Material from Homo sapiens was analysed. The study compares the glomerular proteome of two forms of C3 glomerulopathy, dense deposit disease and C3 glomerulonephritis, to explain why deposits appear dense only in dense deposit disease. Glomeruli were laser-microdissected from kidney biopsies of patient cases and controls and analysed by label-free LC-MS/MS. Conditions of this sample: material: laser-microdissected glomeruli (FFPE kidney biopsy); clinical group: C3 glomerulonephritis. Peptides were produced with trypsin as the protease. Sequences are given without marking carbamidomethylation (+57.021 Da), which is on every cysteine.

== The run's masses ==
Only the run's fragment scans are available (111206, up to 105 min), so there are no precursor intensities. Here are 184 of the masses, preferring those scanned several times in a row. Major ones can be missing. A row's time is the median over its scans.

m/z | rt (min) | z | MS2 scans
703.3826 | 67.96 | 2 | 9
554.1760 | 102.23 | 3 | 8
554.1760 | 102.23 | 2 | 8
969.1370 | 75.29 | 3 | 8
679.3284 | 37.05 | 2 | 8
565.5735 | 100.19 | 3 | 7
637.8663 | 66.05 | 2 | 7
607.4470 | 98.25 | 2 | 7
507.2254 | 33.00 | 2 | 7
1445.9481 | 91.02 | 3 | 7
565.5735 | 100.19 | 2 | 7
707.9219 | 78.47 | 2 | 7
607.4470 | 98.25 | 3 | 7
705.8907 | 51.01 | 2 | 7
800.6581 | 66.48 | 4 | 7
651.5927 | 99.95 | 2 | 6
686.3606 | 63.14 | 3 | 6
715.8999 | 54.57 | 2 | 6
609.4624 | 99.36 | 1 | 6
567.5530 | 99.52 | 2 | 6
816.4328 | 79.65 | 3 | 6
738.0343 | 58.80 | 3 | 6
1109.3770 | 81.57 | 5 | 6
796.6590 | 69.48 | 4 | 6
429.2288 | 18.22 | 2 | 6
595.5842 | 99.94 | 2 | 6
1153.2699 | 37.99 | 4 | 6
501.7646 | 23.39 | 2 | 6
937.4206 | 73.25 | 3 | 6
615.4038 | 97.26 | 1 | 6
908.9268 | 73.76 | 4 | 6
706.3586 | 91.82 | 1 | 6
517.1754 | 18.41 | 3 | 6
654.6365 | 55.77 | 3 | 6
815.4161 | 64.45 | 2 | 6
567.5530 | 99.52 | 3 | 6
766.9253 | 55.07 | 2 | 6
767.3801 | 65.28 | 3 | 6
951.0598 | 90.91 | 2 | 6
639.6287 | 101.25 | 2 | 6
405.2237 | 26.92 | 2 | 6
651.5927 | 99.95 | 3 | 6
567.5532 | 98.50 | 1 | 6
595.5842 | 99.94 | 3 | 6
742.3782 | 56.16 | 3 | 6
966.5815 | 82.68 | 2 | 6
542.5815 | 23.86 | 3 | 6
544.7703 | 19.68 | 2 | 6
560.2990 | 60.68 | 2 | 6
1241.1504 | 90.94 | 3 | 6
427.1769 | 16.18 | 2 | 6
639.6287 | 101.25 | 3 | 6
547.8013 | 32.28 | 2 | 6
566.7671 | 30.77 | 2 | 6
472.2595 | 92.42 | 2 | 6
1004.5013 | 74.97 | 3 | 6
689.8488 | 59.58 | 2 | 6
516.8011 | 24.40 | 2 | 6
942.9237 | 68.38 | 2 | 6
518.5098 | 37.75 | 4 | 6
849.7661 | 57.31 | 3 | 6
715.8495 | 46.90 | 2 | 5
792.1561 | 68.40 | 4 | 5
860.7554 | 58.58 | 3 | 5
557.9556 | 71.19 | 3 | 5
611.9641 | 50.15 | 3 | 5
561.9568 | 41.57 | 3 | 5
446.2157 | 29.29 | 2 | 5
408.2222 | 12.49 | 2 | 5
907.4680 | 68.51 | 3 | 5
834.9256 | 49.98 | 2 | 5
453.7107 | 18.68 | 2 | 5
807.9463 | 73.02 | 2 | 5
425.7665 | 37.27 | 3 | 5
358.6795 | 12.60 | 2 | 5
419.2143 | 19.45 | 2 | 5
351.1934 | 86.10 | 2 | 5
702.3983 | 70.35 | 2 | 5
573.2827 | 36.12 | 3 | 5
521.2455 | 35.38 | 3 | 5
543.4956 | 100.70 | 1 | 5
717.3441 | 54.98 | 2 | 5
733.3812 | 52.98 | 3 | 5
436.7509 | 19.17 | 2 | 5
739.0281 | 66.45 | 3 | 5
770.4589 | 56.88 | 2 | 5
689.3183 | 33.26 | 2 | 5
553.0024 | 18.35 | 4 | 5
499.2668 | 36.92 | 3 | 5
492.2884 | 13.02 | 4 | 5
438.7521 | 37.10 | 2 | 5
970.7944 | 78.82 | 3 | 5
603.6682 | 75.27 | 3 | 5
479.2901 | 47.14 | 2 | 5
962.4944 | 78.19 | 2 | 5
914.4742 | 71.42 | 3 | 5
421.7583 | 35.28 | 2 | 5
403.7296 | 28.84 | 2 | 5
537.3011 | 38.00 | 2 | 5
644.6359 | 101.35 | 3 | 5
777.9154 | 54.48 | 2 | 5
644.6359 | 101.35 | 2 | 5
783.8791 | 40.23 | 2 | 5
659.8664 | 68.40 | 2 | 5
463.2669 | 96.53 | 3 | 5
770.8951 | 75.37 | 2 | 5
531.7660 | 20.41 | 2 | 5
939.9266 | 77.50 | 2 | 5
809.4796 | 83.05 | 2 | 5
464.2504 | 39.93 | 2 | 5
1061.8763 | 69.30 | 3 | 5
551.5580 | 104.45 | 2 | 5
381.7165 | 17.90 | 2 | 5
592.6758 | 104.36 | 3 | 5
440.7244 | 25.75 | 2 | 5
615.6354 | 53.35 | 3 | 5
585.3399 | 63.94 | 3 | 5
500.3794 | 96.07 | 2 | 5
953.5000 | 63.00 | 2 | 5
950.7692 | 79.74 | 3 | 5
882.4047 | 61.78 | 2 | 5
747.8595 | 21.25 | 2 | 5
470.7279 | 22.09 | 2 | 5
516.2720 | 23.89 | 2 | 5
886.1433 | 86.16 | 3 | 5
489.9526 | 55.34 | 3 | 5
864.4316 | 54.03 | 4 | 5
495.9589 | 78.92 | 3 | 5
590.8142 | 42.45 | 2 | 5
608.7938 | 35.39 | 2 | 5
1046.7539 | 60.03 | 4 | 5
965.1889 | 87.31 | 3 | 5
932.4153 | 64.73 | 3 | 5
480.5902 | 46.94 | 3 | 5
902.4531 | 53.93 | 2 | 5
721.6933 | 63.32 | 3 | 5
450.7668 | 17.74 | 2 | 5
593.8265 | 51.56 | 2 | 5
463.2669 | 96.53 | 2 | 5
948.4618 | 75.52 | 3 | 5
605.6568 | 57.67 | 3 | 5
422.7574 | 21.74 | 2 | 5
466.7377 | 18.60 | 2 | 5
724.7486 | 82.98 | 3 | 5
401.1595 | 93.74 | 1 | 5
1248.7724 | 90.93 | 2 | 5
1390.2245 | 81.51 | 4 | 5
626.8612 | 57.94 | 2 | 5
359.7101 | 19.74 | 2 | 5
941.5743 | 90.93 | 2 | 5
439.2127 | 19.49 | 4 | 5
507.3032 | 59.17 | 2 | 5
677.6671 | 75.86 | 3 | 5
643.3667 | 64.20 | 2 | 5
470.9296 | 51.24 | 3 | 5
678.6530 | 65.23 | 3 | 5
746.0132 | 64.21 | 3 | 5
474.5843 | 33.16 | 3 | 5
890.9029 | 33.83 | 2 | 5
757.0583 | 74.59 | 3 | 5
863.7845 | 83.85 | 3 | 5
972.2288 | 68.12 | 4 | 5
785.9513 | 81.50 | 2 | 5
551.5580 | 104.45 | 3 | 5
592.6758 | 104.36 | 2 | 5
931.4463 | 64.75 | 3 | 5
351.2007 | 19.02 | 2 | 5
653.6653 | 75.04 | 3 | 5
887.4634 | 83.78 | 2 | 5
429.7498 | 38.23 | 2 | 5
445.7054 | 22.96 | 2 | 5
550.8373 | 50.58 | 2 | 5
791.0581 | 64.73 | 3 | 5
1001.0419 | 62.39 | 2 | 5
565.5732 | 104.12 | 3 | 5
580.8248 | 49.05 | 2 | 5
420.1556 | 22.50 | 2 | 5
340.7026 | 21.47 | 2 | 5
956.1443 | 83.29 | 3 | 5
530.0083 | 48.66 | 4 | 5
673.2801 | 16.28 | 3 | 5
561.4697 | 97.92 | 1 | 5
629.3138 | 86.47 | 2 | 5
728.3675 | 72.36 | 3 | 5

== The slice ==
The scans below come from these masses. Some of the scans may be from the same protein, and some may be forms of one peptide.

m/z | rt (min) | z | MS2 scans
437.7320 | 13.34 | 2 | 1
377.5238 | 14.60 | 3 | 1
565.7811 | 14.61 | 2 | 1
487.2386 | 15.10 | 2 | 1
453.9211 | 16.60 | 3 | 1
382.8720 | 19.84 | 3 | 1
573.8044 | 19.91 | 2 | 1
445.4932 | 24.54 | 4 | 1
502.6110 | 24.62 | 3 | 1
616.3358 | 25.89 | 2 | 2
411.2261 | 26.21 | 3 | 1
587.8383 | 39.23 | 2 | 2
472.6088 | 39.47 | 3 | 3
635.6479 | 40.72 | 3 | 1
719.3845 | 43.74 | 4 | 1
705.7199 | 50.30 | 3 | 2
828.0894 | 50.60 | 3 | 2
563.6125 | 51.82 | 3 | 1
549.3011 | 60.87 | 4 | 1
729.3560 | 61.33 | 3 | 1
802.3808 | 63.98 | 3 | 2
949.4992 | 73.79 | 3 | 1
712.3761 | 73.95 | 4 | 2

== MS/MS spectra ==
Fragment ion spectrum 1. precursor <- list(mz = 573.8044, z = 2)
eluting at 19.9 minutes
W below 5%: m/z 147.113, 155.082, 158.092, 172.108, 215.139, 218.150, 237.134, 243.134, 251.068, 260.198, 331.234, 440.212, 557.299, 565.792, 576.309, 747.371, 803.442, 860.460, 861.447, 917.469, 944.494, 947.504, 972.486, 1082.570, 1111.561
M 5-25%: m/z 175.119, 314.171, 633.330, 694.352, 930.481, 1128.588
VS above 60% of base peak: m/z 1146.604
Proposed sequence: QAPRPSFSTR [very likely, 90%]
From: Isoform 2 of Synaptopodin (SYNPO, Q8N3V7-2) (or a close relative)
What each peak is:
y1 175.119
y6 694.352
y8 947.504
b9 972.486
y1-NH3 158.092
y8-NH3 930.481
a2 172.108
a9 944.494
parent 1146.604

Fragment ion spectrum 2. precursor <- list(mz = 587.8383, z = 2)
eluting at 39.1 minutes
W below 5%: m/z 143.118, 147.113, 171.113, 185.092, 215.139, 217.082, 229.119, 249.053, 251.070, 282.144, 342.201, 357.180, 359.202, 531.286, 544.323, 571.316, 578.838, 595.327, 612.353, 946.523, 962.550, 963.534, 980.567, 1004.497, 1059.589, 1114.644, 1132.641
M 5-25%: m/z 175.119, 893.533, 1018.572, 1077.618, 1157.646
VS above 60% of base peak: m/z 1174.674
Proposed sequence: PPSPALPRPSR [near certain, 99%]
From: Isoform 2 of Synaptopodin (SYNPO, Q8N3V7-2) (or a close relative)
What each peak is:
y1 175.119
y3 359.202
y5 612.353
y8 893.533
y9 980.567
y10 1077.618
b3 282.144
y5-NH3 595.327
y9-H2O 962.550
y9-NH3 963.534
parent-H2O^2+ 578.838
parent 1174.674

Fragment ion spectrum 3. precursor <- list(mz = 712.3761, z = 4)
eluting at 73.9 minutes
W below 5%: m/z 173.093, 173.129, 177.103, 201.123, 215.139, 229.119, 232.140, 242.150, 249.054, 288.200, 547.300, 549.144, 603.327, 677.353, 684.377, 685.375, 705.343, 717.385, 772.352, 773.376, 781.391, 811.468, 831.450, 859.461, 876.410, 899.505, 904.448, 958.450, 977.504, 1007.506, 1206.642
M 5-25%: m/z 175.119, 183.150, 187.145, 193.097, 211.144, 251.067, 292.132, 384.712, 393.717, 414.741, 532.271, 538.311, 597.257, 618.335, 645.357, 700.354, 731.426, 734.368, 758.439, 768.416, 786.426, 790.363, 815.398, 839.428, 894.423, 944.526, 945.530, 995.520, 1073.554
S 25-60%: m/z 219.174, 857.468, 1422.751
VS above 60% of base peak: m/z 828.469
Proposed sequence: RPLGNFTAPPTYTETLSTAPLASWVR [very likely, 90%]
From: Isoform 2 of Synaptopodin (SYNPO, Q8N3V7-2) (or a close relative)
What each peak is:
y1 175.119
y4 547.300
y5 618.335
y6 731.426
y7 828.469
y7^2+ 414.741
y8 899.505
y18^2+ 995.520
b5 538.311
b6 685.375
b7 786.426
b7^2+ 393.717
b8 857.468
y15-NH3^2+ 839.428
b7-H2O 768.416
b7-H2O^2+ 384.712
b13-NH3^2+ 700.354
b15-NH3^2+ 815.398
int TA 173.093
int LS-CO 173.129
int PL-CO 183.150
int TL-CO 187.145
int LS 201.123
int PL 211.144
int TL 215.139

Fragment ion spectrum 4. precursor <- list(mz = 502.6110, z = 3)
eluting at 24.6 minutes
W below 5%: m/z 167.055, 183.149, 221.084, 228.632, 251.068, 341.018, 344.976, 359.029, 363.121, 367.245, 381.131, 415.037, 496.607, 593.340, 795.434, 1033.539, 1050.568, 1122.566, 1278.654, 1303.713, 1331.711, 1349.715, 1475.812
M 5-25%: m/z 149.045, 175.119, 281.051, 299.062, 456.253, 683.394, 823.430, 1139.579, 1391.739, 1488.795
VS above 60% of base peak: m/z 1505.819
Proposed sequence: PLRPETEARPPSR [very likely, 85%]
From: Isoform 2 of Synaptopodin (SYNPO, Q8N3V7-2)
What each peak is:
y1 175.119
y4 456.253
y4^2+ 228.632
y6 683.394
y10 1139.579
b3 367.245
b5 593.340
b7 823.430
b9 1050.568
b12 1331.711
y11-NH3 1278.654
y12-NH3 1391.739
b9-NH3 1033.539
a2 183.149
a7 795.434
a12 1303.713
parent-H2O^3+ 496.607
parent 1505.819

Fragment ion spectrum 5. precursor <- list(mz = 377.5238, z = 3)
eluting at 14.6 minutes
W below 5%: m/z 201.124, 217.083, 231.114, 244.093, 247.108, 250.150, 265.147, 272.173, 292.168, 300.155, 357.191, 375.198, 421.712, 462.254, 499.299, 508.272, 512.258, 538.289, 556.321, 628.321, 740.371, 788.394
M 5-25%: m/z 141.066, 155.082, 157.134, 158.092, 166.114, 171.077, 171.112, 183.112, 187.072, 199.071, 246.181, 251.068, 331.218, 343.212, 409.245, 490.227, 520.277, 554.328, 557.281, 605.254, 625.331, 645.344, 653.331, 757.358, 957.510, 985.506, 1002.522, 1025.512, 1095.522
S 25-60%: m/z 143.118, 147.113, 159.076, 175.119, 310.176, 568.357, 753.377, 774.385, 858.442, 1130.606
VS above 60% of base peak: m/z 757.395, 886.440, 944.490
Proposed sequence: N(deam)AGIEAQDRR [near certain, 98%]
From: Isoform 2 of Synaptopodin (SYNPO, Q8N3V7-2)
What each peak is:
y1 175.119
y2 331.218
y2^2+ 166.114
y5 645.344
y6 774.385
y8 944.490
y9^2+ 508.272
b2 187.072
b3 244.093
y1-NH3 158.092
y4-NH3 557.281
y5-NH3 628.321
y6-NH3 757.358
a2 159.076
int GIE 300.155

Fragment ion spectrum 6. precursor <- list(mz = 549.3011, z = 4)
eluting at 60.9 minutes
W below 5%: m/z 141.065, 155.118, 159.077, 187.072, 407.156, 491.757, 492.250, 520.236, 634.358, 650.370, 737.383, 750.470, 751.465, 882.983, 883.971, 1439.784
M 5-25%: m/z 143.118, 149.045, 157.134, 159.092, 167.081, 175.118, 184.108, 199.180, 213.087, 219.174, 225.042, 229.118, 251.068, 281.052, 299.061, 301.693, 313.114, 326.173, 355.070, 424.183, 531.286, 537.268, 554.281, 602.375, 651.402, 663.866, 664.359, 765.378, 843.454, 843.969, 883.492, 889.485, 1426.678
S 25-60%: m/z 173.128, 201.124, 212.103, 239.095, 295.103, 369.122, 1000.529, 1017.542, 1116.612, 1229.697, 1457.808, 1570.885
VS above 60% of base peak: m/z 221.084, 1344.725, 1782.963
Proposed sequence: VTPNPDLLDLVQTADEK(me)RR [likely, 70%]; or VTPNPDLLDLVQTADEKR(me)R [long shot, 10%]; or VTPNPDLLDLVQTADE(me)KRR [long shot, 10%]
The peaks do not settle the modification site.
From: Isoform 2 of Synaptopodin (SYNPO, Q8N3V7-2) (or a close relative)
What each peak is under the best match:
y1 175.118
y4 602.375
y4^2+ 301.693
y7 889.485
y8 1017.542
y9 1116.612
y10 1229.697
y11 1344.725
y12 1457.808
y13 1570.885
y14^2+ 843.454
y15 1782.963
b2 201.124
b7 737.383
y8-NH3 1000.529
y11-H2O^2+ 663.866
y11-NH3^2+ 664.359
y12-H2O 1439.784
y15-H2O^2+ 882.983
b5-NH3 492.250
a2 173.128
int AD-CO 159.077
int PN-CO 184.108
int AD 187.072
int PN 212.103
int PD 213.087
int DL 229.118
int PDL 326.173
int PNPD 424.183
int PNPDL 537.268
int PDLLD 554.281
y15-H2O^2+ isotope 883.492

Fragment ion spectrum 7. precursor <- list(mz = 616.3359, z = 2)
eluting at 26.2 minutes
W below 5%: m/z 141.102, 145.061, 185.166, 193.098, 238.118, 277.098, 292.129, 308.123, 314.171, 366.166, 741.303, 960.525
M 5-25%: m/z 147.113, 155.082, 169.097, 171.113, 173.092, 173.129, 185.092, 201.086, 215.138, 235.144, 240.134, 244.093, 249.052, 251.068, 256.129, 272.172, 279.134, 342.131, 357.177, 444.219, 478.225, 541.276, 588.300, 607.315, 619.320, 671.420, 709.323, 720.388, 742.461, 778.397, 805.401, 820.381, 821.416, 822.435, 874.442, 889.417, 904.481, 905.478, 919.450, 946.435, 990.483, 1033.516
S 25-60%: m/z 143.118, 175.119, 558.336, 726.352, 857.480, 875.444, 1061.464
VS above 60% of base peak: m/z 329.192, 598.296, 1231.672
Proposed sequence: SSSLDALGPTRK [very likely, 90%]
From: Uncharacterized protein C1orf198 (C1orf198, Q9H425)
What each peak is:
y1 147.113
y5 558.336
y6 671.420
y7 742.461
y8 857.480
b3-H2O 244.093
b4-H2O 357.177
parent 1231.672
Another precursor seems to contribute: GLDGYQGPDGPR/2 at m/z 616.29, with b2 171.113, y1 175.119, y2 272.172, y3 329.192, y4 444.219, y5 541.276, y6 598.296, y7 726.352, y8 889.417, y9 946.435, y10 1061.464

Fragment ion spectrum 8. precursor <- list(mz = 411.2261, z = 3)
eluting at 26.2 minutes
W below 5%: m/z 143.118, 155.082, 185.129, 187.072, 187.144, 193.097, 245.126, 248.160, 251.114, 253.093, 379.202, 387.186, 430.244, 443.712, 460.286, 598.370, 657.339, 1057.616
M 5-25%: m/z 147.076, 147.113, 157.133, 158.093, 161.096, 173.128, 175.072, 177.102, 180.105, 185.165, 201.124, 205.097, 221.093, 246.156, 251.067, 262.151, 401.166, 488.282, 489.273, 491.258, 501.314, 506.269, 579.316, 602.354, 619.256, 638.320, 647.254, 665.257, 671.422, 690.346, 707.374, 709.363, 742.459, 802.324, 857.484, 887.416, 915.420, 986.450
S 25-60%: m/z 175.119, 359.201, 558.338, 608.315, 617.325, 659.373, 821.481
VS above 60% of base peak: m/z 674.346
The same neutral mass as scan 7, at another charge and at about the same time. Recurring here: that scan's y1, y5, y6, y7 and y8.
Proposed sequence: SSSLDALGPTRK [near certain, 99%]
From: Uncharacterized protein C1orf198 (C1orf198, Q9H425)
What each peak is:
y1 147.113
y4 501.314
y5 558.338
y6 671.422
y7 742.459
y8 857.484
y10 1057.616
b2 175.072
b7 674.346
a2 147.076
int SLDA 387.186

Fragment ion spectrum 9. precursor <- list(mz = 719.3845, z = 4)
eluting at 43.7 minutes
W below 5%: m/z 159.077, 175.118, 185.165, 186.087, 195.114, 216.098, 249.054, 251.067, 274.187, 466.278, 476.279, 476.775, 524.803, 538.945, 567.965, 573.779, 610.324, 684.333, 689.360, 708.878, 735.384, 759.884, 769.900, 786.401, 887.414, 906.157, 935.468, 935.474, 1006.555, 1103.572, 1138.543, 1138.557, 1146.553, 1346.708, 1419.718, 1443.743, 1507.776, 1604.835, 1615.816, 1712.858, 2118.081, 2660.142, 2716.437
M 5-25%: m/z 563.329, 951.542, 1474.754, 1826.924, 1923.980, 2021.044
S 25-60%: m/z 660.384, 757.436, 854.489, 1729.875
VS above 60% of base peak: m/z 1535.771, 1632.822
Proposed sequence: SAGAENPRPFSPPRAPPPPPPPPPPPPR [very likely, 90%]
From: Isoform 2 of Synaptopodin (SYNPO, Q8N3V7-2)
What each peak is:
y1 175.118
y4 466.278
y5 563.329
y6 660.384
y7 757.436
y8 854.489
y9 951.542
y9^2+ 476.279
y10^2+ 524.803
y26 2716.437
y26^3+ 906.157
b2 159.077
b3 216.098
b15 1535.771
b16 1632.822
b17 1729.875
b18 1826.924
b19 1923.980
b20 2021.044
b21 2118.081
b17-NH3 1712.858
a15 1507.776
a16 1604.835
int PP 195.114

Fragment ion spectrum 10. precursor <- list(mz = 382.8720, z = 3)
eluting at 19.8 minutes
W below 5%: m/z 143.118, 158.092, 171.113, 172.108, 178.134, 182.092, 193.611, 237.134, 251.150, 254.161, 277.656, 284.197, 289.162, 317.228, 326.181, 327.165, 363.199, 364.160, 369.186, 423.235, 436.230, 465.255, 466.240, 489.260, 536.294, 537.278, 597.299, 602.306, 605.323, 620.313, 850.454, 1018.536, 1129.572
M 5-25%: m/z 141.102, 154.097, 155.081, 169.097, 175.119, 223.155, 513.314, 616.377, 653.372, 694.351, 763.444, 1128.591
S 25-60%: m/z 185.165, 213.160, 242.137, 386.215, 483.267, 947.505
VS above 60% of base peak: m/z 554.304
The same neutral mass as scan 1, in a different charge state and at about the same time. Recurring here: that scan's y1, y6 and y8.
Proposed sequence: QAPRPSFSTR [very likely, 90%]
From: Isoform 2 of Synaptopodin (SYNPO, Q8N3V7-2) (or a close relative)
What each peak is:
y1 175.119
y3 363.199
y5 597.299
y6 694.351
y7 850.454
y8 947.505
y9 1018.536
y1-NH3 158.092
y8-H2O^2+ 465.255
b2-H2O 182.092
b6-NH3 620.313
a2 172.108
Another precursor seems to contribute: IVAPPGGR/2 at m/z 383.73, with b2 213.160, b3 284.197, y3 289.162, y4 386.215, y5 483.267, y6 554.304, y7 653.372

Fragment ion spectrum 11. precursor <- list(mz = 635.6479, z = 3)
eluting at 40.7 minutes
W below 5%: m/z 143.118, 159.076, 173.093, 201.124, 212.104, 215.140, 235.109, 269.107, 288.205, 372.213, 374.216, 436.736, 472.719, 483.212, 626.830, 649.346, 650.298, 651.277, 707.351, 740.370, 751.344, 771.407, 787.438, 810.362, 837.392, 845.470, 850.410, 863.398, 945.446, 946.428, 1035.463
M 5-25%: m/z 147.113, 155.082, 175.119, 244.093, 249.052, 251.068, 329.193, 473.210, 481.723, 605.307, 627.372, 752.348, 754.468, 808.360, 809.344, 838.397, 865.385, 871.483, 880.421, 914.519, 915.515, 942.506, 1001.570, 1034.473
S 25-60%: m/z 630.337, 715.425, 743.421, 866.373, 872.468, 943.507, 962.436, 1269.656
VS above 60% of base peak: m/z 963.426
Proposed sequence: TARPFGIQ(deam)APGGTSQMER [very likely, 90%]
From: Isoform 2 of Synaptopodin (SYNPO, Q8N3V7-2) (or a close relative)
What each peak is:
y1 175.119
y5 650.298
y6 751.344
y7 808.360
y8 865.385
y9 962.436
y9^2+ 481.723
b2 173.093
b3 329.193
b6 630.337
b7 743.421
b7^2+ 372.213
b8 872.468
b8^2+ 436.736
b9 943.507
y9-H2O^2+ 472.719
y9-NH3^2+ 473.210
b2-H2O 155.082
a7 715.425
int PGG 212.104

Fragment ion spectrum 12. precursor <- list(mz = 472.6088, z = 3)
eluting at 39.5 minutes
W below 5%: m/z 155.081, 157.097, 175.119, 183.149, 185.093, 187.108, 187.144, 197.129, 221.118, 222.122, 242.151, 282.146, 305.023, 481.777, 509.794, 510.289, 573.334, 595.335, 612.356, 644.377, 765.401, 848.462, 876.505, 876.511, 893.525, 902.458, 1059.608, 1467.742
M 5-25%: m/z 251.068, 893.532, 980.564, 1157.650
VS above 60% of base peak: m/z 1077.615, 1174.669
Compared with scan 2, the neutral mass is about 241.14 Da heavier. The peaks in common include that scan's y1, y5, y8, y9 and y10.
Proposed sequence: GALPPSPALPRPSR [near certain, 99%]
From: Isoform 2 of Synaptopodin (SYNPO, Q8N3V7-2) (or a close relative)
What each peak is:
y1 175.119
y5 612.356
y8 893.532
y9 980.564
y10 1077.615
y11 1174.669
y12^2+ 644.377
b3 242.151
y5-NH3 595.335
y8-NH3 876.505
y9-H2O^2+ 481.777
y10-H2O 1059.608
y11-NH3 1157.650
int PS-CO 157.097
int PS 185.093
int PPS 282.146

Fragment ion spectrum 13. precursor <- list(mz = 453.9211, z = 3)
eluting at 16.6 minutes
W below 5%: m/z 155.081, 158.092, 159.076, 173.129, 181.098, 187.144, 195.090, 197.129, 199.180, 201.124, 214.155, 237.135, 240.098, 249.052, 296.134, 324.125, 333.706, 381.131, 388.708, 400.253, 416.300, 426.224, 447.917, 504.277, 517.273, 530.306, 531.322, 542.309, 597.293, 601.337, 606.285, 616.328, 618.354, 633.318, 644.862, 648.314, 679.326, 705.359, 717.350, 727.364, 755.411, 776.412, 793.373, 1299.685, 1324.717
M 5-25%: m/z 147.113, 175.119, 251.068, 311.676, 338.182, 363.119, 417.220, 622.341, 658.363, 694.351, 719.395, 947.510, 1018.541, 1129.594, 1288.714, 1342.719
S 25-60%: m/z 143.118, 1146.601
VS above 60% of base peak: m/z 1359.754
Against scan 1, this peptide measures about 213.15 Da heavier. Shared peaks include that scan's y1, y6 and y8.
Proposed sequence: AK(me)QAPRPSFSTR [very likely, 90%]
From: Isoform 2 of Synaptopodin (SYNPO, Q8N3V7-2) (or a close relative)
What each peak is:
y1 175.119
y6 694.351
y8 947.510
y9 1018.541
y10 1146.601
y11 1288.714
y11^2+ 644.862
b2 214.155
b6^2+ 333.706
y1-NH3 158.092
y7-NH3^2+ 417.220
b2-NH3 197.129
parent-H2O^3+ 447.917
parent 1359.754

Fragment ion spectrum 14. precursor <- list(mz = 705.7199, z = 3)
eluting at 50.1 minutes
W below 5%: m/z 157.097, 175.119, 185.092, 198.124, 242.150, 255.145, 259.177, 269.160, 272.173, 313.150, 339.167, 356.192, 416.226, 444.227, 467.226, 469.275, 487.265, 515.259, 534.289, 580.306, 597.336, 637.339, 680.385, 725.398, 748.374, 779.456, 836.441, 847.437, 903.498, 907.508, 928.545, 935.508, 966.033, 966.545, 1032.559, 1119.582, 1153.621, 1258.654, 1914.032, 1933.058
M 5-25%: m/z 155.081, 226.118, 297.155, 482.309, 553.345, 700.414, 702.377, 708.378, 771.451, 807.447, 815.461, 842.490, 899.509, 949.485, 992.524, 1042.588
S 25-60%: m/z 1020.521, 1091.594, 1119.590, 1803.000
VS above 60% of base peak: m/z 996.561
Proposed sequence: SPQPARPGSAAVPGAAFAPIPR [near certain, 99%]
From: Isoform 2 of Synaptopodin (SYNPO, Q8N3V7-2)
What each peak is:
y1 175.119
y2 272.173
y4 482.309
y5 553.345
y6 700.414
y7 771.451
y8 842.490
y9 899.509
y10 996.561
y19 1803.000
y20^2+ 966.033
b2 185.092
b3 313.150
b6 637.339
b10 949.485
b11 1020.521
b12 1119.590
b16^2+ 708.378
y2-NH3 255.145
y20-NH3 1914.032
a2 157.097
a11 992.524
a12 1091.594
int PG 155.081
int PQ-CO 198.124
int PQ 226.118
int QPA 297.155
int PGAAF 444.227
int PGAAFA 515.259
Another precursor seems to contribute: GALQNIIPASTGAAK/2 at m/z 706.40, with b3 242.150, y6 534.289, b6 597.336, y8 702.377, y9 815.461, y10 928.545, y11 1042.588

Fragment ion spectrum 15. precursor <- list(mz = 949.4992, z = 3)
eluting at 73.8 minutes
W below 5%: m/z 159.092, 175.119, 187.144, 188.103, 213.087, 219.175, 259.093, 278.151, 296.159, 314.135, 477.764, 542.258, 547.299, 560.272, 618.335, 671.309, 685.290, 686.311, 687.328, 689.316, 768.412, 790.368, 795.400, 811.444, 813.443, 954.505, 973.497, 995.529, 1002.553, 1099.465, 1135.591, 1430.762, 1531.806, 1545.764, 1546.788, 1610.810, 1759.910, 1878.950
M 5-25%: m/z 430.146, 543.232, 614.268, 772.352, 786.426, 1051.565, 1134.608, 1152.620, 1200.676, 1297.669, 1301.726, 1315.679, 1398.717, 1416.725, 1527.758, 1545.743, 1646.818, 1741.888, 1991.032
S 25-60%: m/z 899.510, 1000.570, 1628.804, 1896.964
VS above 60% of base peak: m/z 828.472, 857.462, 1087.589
Same neutral mass as scan 3, in a different charge state and at about the same time. The peaks in common include that scan's b7, b8, y1, y4, y5, y7 and y8.
Proposed sequence: RPLGNFTAPPTYTETLSTAPLASWVR [near certain, 99%]
From: Isoform 2 of Synaptopodin (SYNPO, Q8N3V7-2) (or a close relative)
What each peak is:
y1 175.119
y4 547.299
y5 618.335
y7 828.472
y8 899.510
y10 1087.589
y11 1200.676
y12 1301.726
y13 1430.762
y14 1531.806
b7 786.426
b8 857.462
b9^2+ 477.764
b10 1051.565
b11 1152.620
b12 1315.679
b13 1416.725
b14 1545.764
b15 1646.818
b16 1759.910
y7-NH3 811.444
b7-H2O 768.412
b11-H2O 1134.608
b11-NH3 1135.591
b12-H2O 1297.669
b13-H2O 1398.717
b14-H2O 1527.758
b15-H2O 1628.804
b16-H2O 1741.888
int PPT-H2O 278.151
int PPT 296.159
int PPTYT 560.272
int PPTYTE 689.316
W immonium 159.092

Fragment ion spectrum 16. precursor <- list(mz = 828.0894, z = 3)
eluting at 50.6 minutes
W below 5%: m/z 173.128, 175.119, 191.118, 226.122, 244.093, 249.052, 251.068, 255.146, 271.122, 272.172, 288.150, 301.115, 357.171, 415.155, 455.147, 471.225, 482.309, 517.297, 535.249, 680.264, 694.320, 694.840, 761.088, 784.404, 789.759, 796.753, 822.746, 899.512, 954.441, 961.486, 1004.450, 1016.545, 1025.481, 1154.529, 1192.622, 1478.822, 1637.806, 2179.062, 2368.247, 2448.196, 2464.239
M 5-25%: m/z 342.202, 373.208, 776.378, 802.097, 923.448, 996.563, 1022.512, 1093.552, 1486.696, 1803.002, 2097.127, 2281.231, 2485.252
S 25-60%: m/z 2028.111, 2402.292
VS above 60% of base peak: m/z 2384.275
Relative to scan 14, the neutral mass is about 367.11 Da heavier. The peaks in common include that scan's y1, y2, y4, y9, y10 and y19. Moved by the same mass: that scan's b3 to 680.264 (b5 here), b6 to 1004.450 (b8 here), b12 to 1486.696 (b14 here).
Proposed sequence: MRS(ph)PQPARPGSAAVPGAAFAPIPR [very likely, 90%]
From: Isoform 2 of Synaptopodin (SYNPO, Q8N3V7-2)
What each peak is:
y1 175.119
y2 272.172
y4 482.309
y9 899.512
y10 996.563
y16 1478.822
y19 1803.002
y21 2028.111
b2 288.150
b3 455.147
b5 680.264
b8 1004.450
b13^2+ 694.320
b14 1486.696
y2-NH3 255.146
y22-H3PO4 2097.127
b2-NH3 271.122
b3-H3PO4 357.171

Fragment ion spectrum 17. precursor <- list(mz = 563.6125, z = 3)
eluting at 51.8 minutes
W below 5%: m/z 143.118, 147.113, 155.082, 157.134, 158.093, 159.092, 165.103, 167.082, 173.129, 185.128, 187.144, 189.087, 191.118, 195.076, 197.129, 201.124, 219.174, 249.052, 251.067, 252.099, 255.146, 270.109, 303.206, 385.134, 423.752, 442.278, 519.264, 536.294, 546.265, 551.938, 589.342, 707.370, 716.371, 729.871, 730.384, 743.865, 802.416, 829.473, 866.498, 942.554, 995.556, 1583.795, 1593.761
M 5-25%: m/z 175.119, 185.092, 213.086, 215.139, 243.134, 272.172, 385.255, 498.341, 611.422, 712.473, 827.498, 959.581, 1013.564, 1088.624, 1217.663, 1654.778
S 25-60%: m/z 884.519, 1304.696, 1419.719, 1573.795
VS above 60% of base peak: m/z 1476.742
Proposed sequence: DPGDSEELTRFPGLR [near certain, 98%]
From: Uncharacterized protein C1orf198 (C1orf198, Q9H425)
What each peak is:
y1 175.119
y4 442.278
y5 589.342
y7^2+ 423.752
y8 959.581
y9 1088.624
y10 1217.663
y11 1304.696
y12 1419.719
y13 1476.742
y14 1573.795
b2 213.086
b3 270.109
b4 385.134
y1-NH3 158.093
y7-NH3 829.473
y8-NH3 942.554
y9-NH3^2+ 536.294
y13-H2O^2+ 729.871
b2-H2O 195.076
b3-H2O 252.099
a2 185.092
int PG 155.082
int LT-CO 187.144
int LT-H2O 197.129
int LT 215.139
Another precursor seems to contribute: LEGDTLIIPR/2 at m/z 563.83, with b2 243.134, y2 272.172, y3 385.255, y4 498.341, y5 611.422, y6 712.473, y7 827.498, y8 884.519, y9 1013.564

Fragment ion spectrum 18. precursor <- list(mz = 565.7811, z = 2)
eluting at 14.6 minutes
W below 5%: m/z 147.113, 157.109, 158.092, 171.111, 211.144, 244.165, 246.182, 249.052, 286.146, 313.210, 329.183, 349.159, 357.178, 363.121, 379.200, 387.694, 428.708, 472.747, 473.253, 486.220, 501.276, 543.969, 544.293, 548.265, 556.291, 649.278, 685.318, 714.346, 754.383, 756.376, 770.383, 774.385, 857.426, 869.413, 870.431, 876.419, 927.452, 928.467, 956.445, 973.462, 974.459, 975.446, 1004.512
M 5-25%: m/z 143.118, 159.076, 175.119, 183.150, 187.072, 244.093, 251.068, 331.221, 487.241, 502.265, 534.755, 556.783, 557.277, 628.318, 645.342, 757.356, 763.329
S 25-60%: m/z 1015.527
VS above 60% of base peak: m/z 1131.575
Same neutral mass as scan 5, at another charge and at about the same time. Shared peaks include that scan's b2, b3, y1, y2, y5 and y6.
Proposed sequence: N(deam)AGIEAQDRR [near certain, 99%]
From: Isoform 2 of Synaptopodin (SYNPO, Q8N3V7-2)
What each peak is:
y1 175.119
y2 331.221
y5 645.342
y6 774.385
y6^2+ 387.694
y8^2+ 472.747
y9 1015.527
b2 187.072
b3 244.093
b4 357.178
b5 486.220
b7 685.318
b9 956.445
y1-H2O 157.109
y1-NH3 158.092
y2-H2O 313.210
y4-H2O 556.291
y5-NH3 628.318
y6-H2O 756.376
y6-NH3 757.356
a2 159.076
a4 329.183
int GI-CO 143.118
int GI 171.111

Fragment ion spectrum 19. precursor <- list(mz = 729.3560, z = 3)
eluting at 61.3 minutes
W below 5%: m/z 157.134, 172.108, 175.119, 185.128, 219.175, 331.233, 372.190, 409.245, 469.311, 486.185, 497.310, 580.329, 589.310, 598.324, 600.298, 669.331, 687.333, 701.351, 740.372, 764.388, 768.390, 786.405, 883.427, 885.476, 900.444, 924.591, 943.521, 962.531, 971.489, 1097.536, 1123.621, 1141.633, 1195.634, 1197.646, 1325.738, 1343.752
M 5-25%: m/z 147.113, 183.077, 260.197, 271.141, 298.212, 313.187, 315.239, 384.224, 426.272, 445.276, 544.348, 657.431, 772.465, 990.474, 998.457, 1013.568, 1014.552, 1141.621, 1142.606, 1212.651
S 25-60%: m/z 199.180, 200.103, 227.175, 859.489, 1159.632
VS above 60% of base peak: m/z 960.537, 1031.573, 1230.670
Proposed sequence: DRASPAAAEEVVPEWASCLK [very likely, 90%]
From: Isoform 2 of Synaptopodin (SYNPO, Q8N3V7-2) (or a close relative)
What each peak is:
y1 147.113
y2 260.197
y6 764.388
y8 990.474
b7 669.331
b8 740.372
b10 998.457
b11 1097.536
Another precursor seems to contribute: ILAQATSDLVNAIK/2 at m/z 728.92, with b2 227.175, b3 298.212, y3 331.233, b4 426.272, y4 445.276, b5 497.310, y5 544.348, y6 657.431, y8 859.489, y9 960.537, y10 1031.573, y11 1159.632, b12 1197.646, y12 1230.670, y13 1343.752

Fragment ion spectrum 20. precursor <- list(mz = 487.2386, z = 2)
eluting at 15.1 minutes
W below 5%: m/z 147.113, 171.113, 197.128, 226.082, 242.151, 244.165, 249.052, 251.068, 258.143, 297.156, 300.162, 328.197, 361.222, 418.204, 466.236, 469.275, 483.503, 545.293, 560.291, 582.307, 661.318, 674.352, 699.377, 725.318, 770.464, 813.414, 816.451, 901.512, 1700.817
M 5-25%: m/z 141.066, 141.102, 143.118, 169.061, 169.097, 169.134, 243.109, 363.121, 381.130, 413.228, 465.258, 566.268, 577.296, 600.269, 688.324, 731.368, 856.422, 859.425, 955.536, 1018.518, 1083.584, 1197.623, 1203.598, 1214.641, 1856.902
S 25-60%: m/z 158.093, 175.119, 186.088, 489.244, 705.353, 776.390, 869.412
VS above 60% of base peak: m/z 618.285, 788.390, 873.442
Proposed sequence: NAGIEAQDR [near certain, 99%]
From: Isoform 2 of Synaptopodin (SYNPO, Q8N3V7-2)
What each peak is:
y1 175.119
y3 418.204
y4 489.244
y5 618.285
y6 731.368
y7 788.390
y8 859.425
b2 186.088
b3 243.109
y5-H2O 600.269
b2-NH3 169.061
b3-NH3 226.082
a2 158.093
int GI-CO 143.118
int GI 171.113
int AGI 242.151
Another precursor seems to contribute: VPAQSESVR/2 at m/z 486.76, with b2 197.128, y3 361.222, y5 577.296, y6 705.353, y7 776.390, y8 873.442

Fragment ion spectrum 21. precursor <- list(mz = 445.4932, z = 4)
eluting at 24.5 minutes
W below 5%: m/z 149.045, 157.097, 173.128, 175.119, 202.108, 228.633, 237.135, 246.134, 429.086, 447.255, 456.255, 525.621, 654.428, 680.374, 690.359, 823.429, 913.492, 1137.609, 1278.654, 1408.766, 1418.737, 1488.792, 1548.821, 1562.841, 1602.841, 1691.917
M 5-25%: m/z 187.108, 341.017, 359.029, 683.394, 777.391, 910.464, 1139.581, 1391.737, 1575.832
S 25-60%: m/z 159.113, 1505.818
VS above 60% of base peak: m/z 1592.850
Against scan 4, the neutral mass is about 273.13 Da heavier. Shared peaks include that scan's y1, y4, y4^2+, y6 and y10.
Proposed sequence: SVSPLRPETEARPPSR [near certain, 99%]
From: Isoform 2 of Synaptopodin (SYNPO, Q8N3V7-2)
What each peak is:
y1 175.119
y4 456.255
y4^2+ 228.633
y6 683.394
y8 913.492
y10 1139.581
y12 1408.766
y13 1505.818
y14 1592.850
y15 1691.917
b2 187.108
y11-NH3 1278.654
y12-NH3 1391.737
y13-NH3 1488.792
y14-NH3 1575.832
a2 159.113

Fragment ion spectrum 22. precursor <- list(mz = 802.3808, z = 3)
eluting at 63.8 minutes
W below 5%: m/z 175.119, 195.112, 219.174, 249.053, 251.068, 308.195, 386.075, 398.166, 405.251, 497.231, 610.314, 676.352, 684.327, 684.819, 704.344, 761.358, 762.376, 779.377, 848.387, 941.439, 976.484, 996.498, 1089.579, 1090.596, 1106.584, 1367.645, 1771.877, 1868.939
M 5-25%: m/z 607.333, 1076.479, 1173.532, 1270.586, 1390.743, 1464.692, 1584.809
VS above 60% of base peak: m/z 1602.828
Proposed sequence: GSSMSSPPPLPPPPPMSPSWSER [very likely, 90%]
From: Isoform 2 of Synaptopodin (SYNPO, Q8N3V7-2)
What each peak is:
y1 175.119
y6 761.358
y7 848.387
y9 1076.479
y10 1173.532
y11 1270.586
y12 1367.645
y12^2+ 684.327
y13 1464.692
y16 1771.877
y17 1868.939
b10 941.439
int PPL 308.195
int PPPL 405.251

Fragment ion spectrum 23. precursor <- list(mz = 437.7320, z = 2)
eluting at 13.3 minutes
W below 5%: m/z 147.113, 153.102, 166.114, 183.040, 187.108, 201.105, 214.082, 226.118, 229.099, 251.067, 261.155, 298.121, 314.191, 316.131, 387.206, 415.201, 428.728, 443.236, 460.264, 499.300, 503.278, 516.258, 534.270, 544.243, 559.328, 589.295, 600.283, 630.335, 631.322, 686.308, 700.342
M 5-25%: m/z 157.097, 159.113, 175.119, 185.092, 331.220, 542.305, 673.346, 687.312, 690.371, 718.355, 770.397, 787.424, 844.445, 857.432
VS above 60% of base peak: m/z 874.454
Proposed sequence: SPMVERR [near certain, 99%]
From: Isoform 2 of Synaptopodin (SYNPO, Q8N3V7-2) (or a close relative)
What each peak is:
y1 175.119
y2 331.220
y3 460.264
y4 559.328
y5 690.371
y6 787.424
b2 185.092
b3 316.131
b4 415.201
b5 544.243
b6 700.342
y2-NH3 314.191
y3-NH3 443.236
y4-NH3 542.305
y5-NH3 673.346
y6-NH3 770.397
b3-H2O 298.121
a2 157.097
a4 387.206
parent-H2O^2+ 428.728
parent 874.454
int PM-CO 201.105
int PM 229.099
int MVER 516.258

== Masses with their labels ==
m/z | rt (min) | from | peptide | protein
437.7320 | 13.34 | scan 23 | SPMVERR | SYNPO (or a close relative)
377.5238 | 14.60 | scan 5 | N(deam)AGIEAQDRR | SYNPO
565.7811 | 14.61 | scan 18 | N(deam)AGIEAQDRR | SYNPO
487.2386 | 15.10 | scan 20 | NAGIEAQDR | SYNPO
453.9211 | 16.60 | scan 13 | AK(me)QAPRPSFSTR | SYNPO (or a close relative)
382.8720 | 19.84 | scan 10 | QAPRPSFSTR | SYNPO (or a close relative)
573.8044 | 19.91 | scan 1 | QAPRPSFSTR | SYNPO (or a close relative)
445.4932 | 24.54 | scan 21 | SVSPLRPETEARPPSR | SYNPO
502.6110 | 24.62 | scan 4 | PLRPETEARPPSR | SYNPO
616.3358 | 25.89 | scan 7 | SSSLDALGPTRK | C1orf198
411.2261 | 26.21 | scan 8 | SSSLDALGPTRK | C1orf198
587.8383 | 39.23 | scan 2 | PPSPALPRPSR | SYNPO (or a close relative)
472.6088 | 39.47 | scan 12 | GALPPSPALPRPSR | SYNPO (or a close relative)
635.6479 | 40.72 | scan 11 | TARPFGIQ(deam)APGGTSQMER | SYNPO (or a close relative)
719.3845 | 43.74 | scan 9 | SAGAENPRPFSPPRAPPPPPPPPPPPPR | SYNPO
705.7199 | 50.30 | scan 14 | SPQPARPGSAAVPGAAFAPIPR | SYNPO
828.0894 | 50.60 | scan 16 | MRS(ph)PQPARPGSAAVPGAAFAPIPR | SYNPO
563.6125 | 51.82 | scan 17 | DPGDSEELTRFPGLR | C1orf198
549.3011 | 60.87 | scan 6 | VTPNPDLLDLVQTADEK(me)RR (site uncertain) | SYNPO (or a close relative)
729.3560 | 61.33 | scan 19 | DRASPAAAEEVVPEWASCLK | SYNPO (or a close relative)
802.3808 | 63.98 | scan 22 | GSSMSSPPPLPPPPPMSPSWSER | SYNPO
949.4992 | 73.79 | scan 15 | RPLGNFTAPPTYTETLSTAPLASWVR | SYNPO (or a close relative)
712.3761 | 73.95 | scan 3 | RPLGNFTAPPTYTETLSTAPLASWVR | SYNPO (or a close relative)

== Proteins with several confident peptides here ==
- Scans 1, 2, 3, 4, 5, 6, 9, 10, 11, 12, 13, 14, 15, 16, 18, 19, 20, 21, 22 and 23: 17 peptides of Isoform 2 of Synaptopodin (SYNPO, Q8N3V7-2). These scans cover residues 239-256, 292-298, 310-335, 389-407, 438-457, 605-618, 658-679, 713-751 and 774-825 of its 903 residues. 9 of the peptides could also come from a close relative.
- Scans 7, 8 and 17: 2 peptides of Uncharacterized protein C1orf198 (C1orf198, Q9H425). These scans cover residues 84-98 and 173-184 of its 327 residues.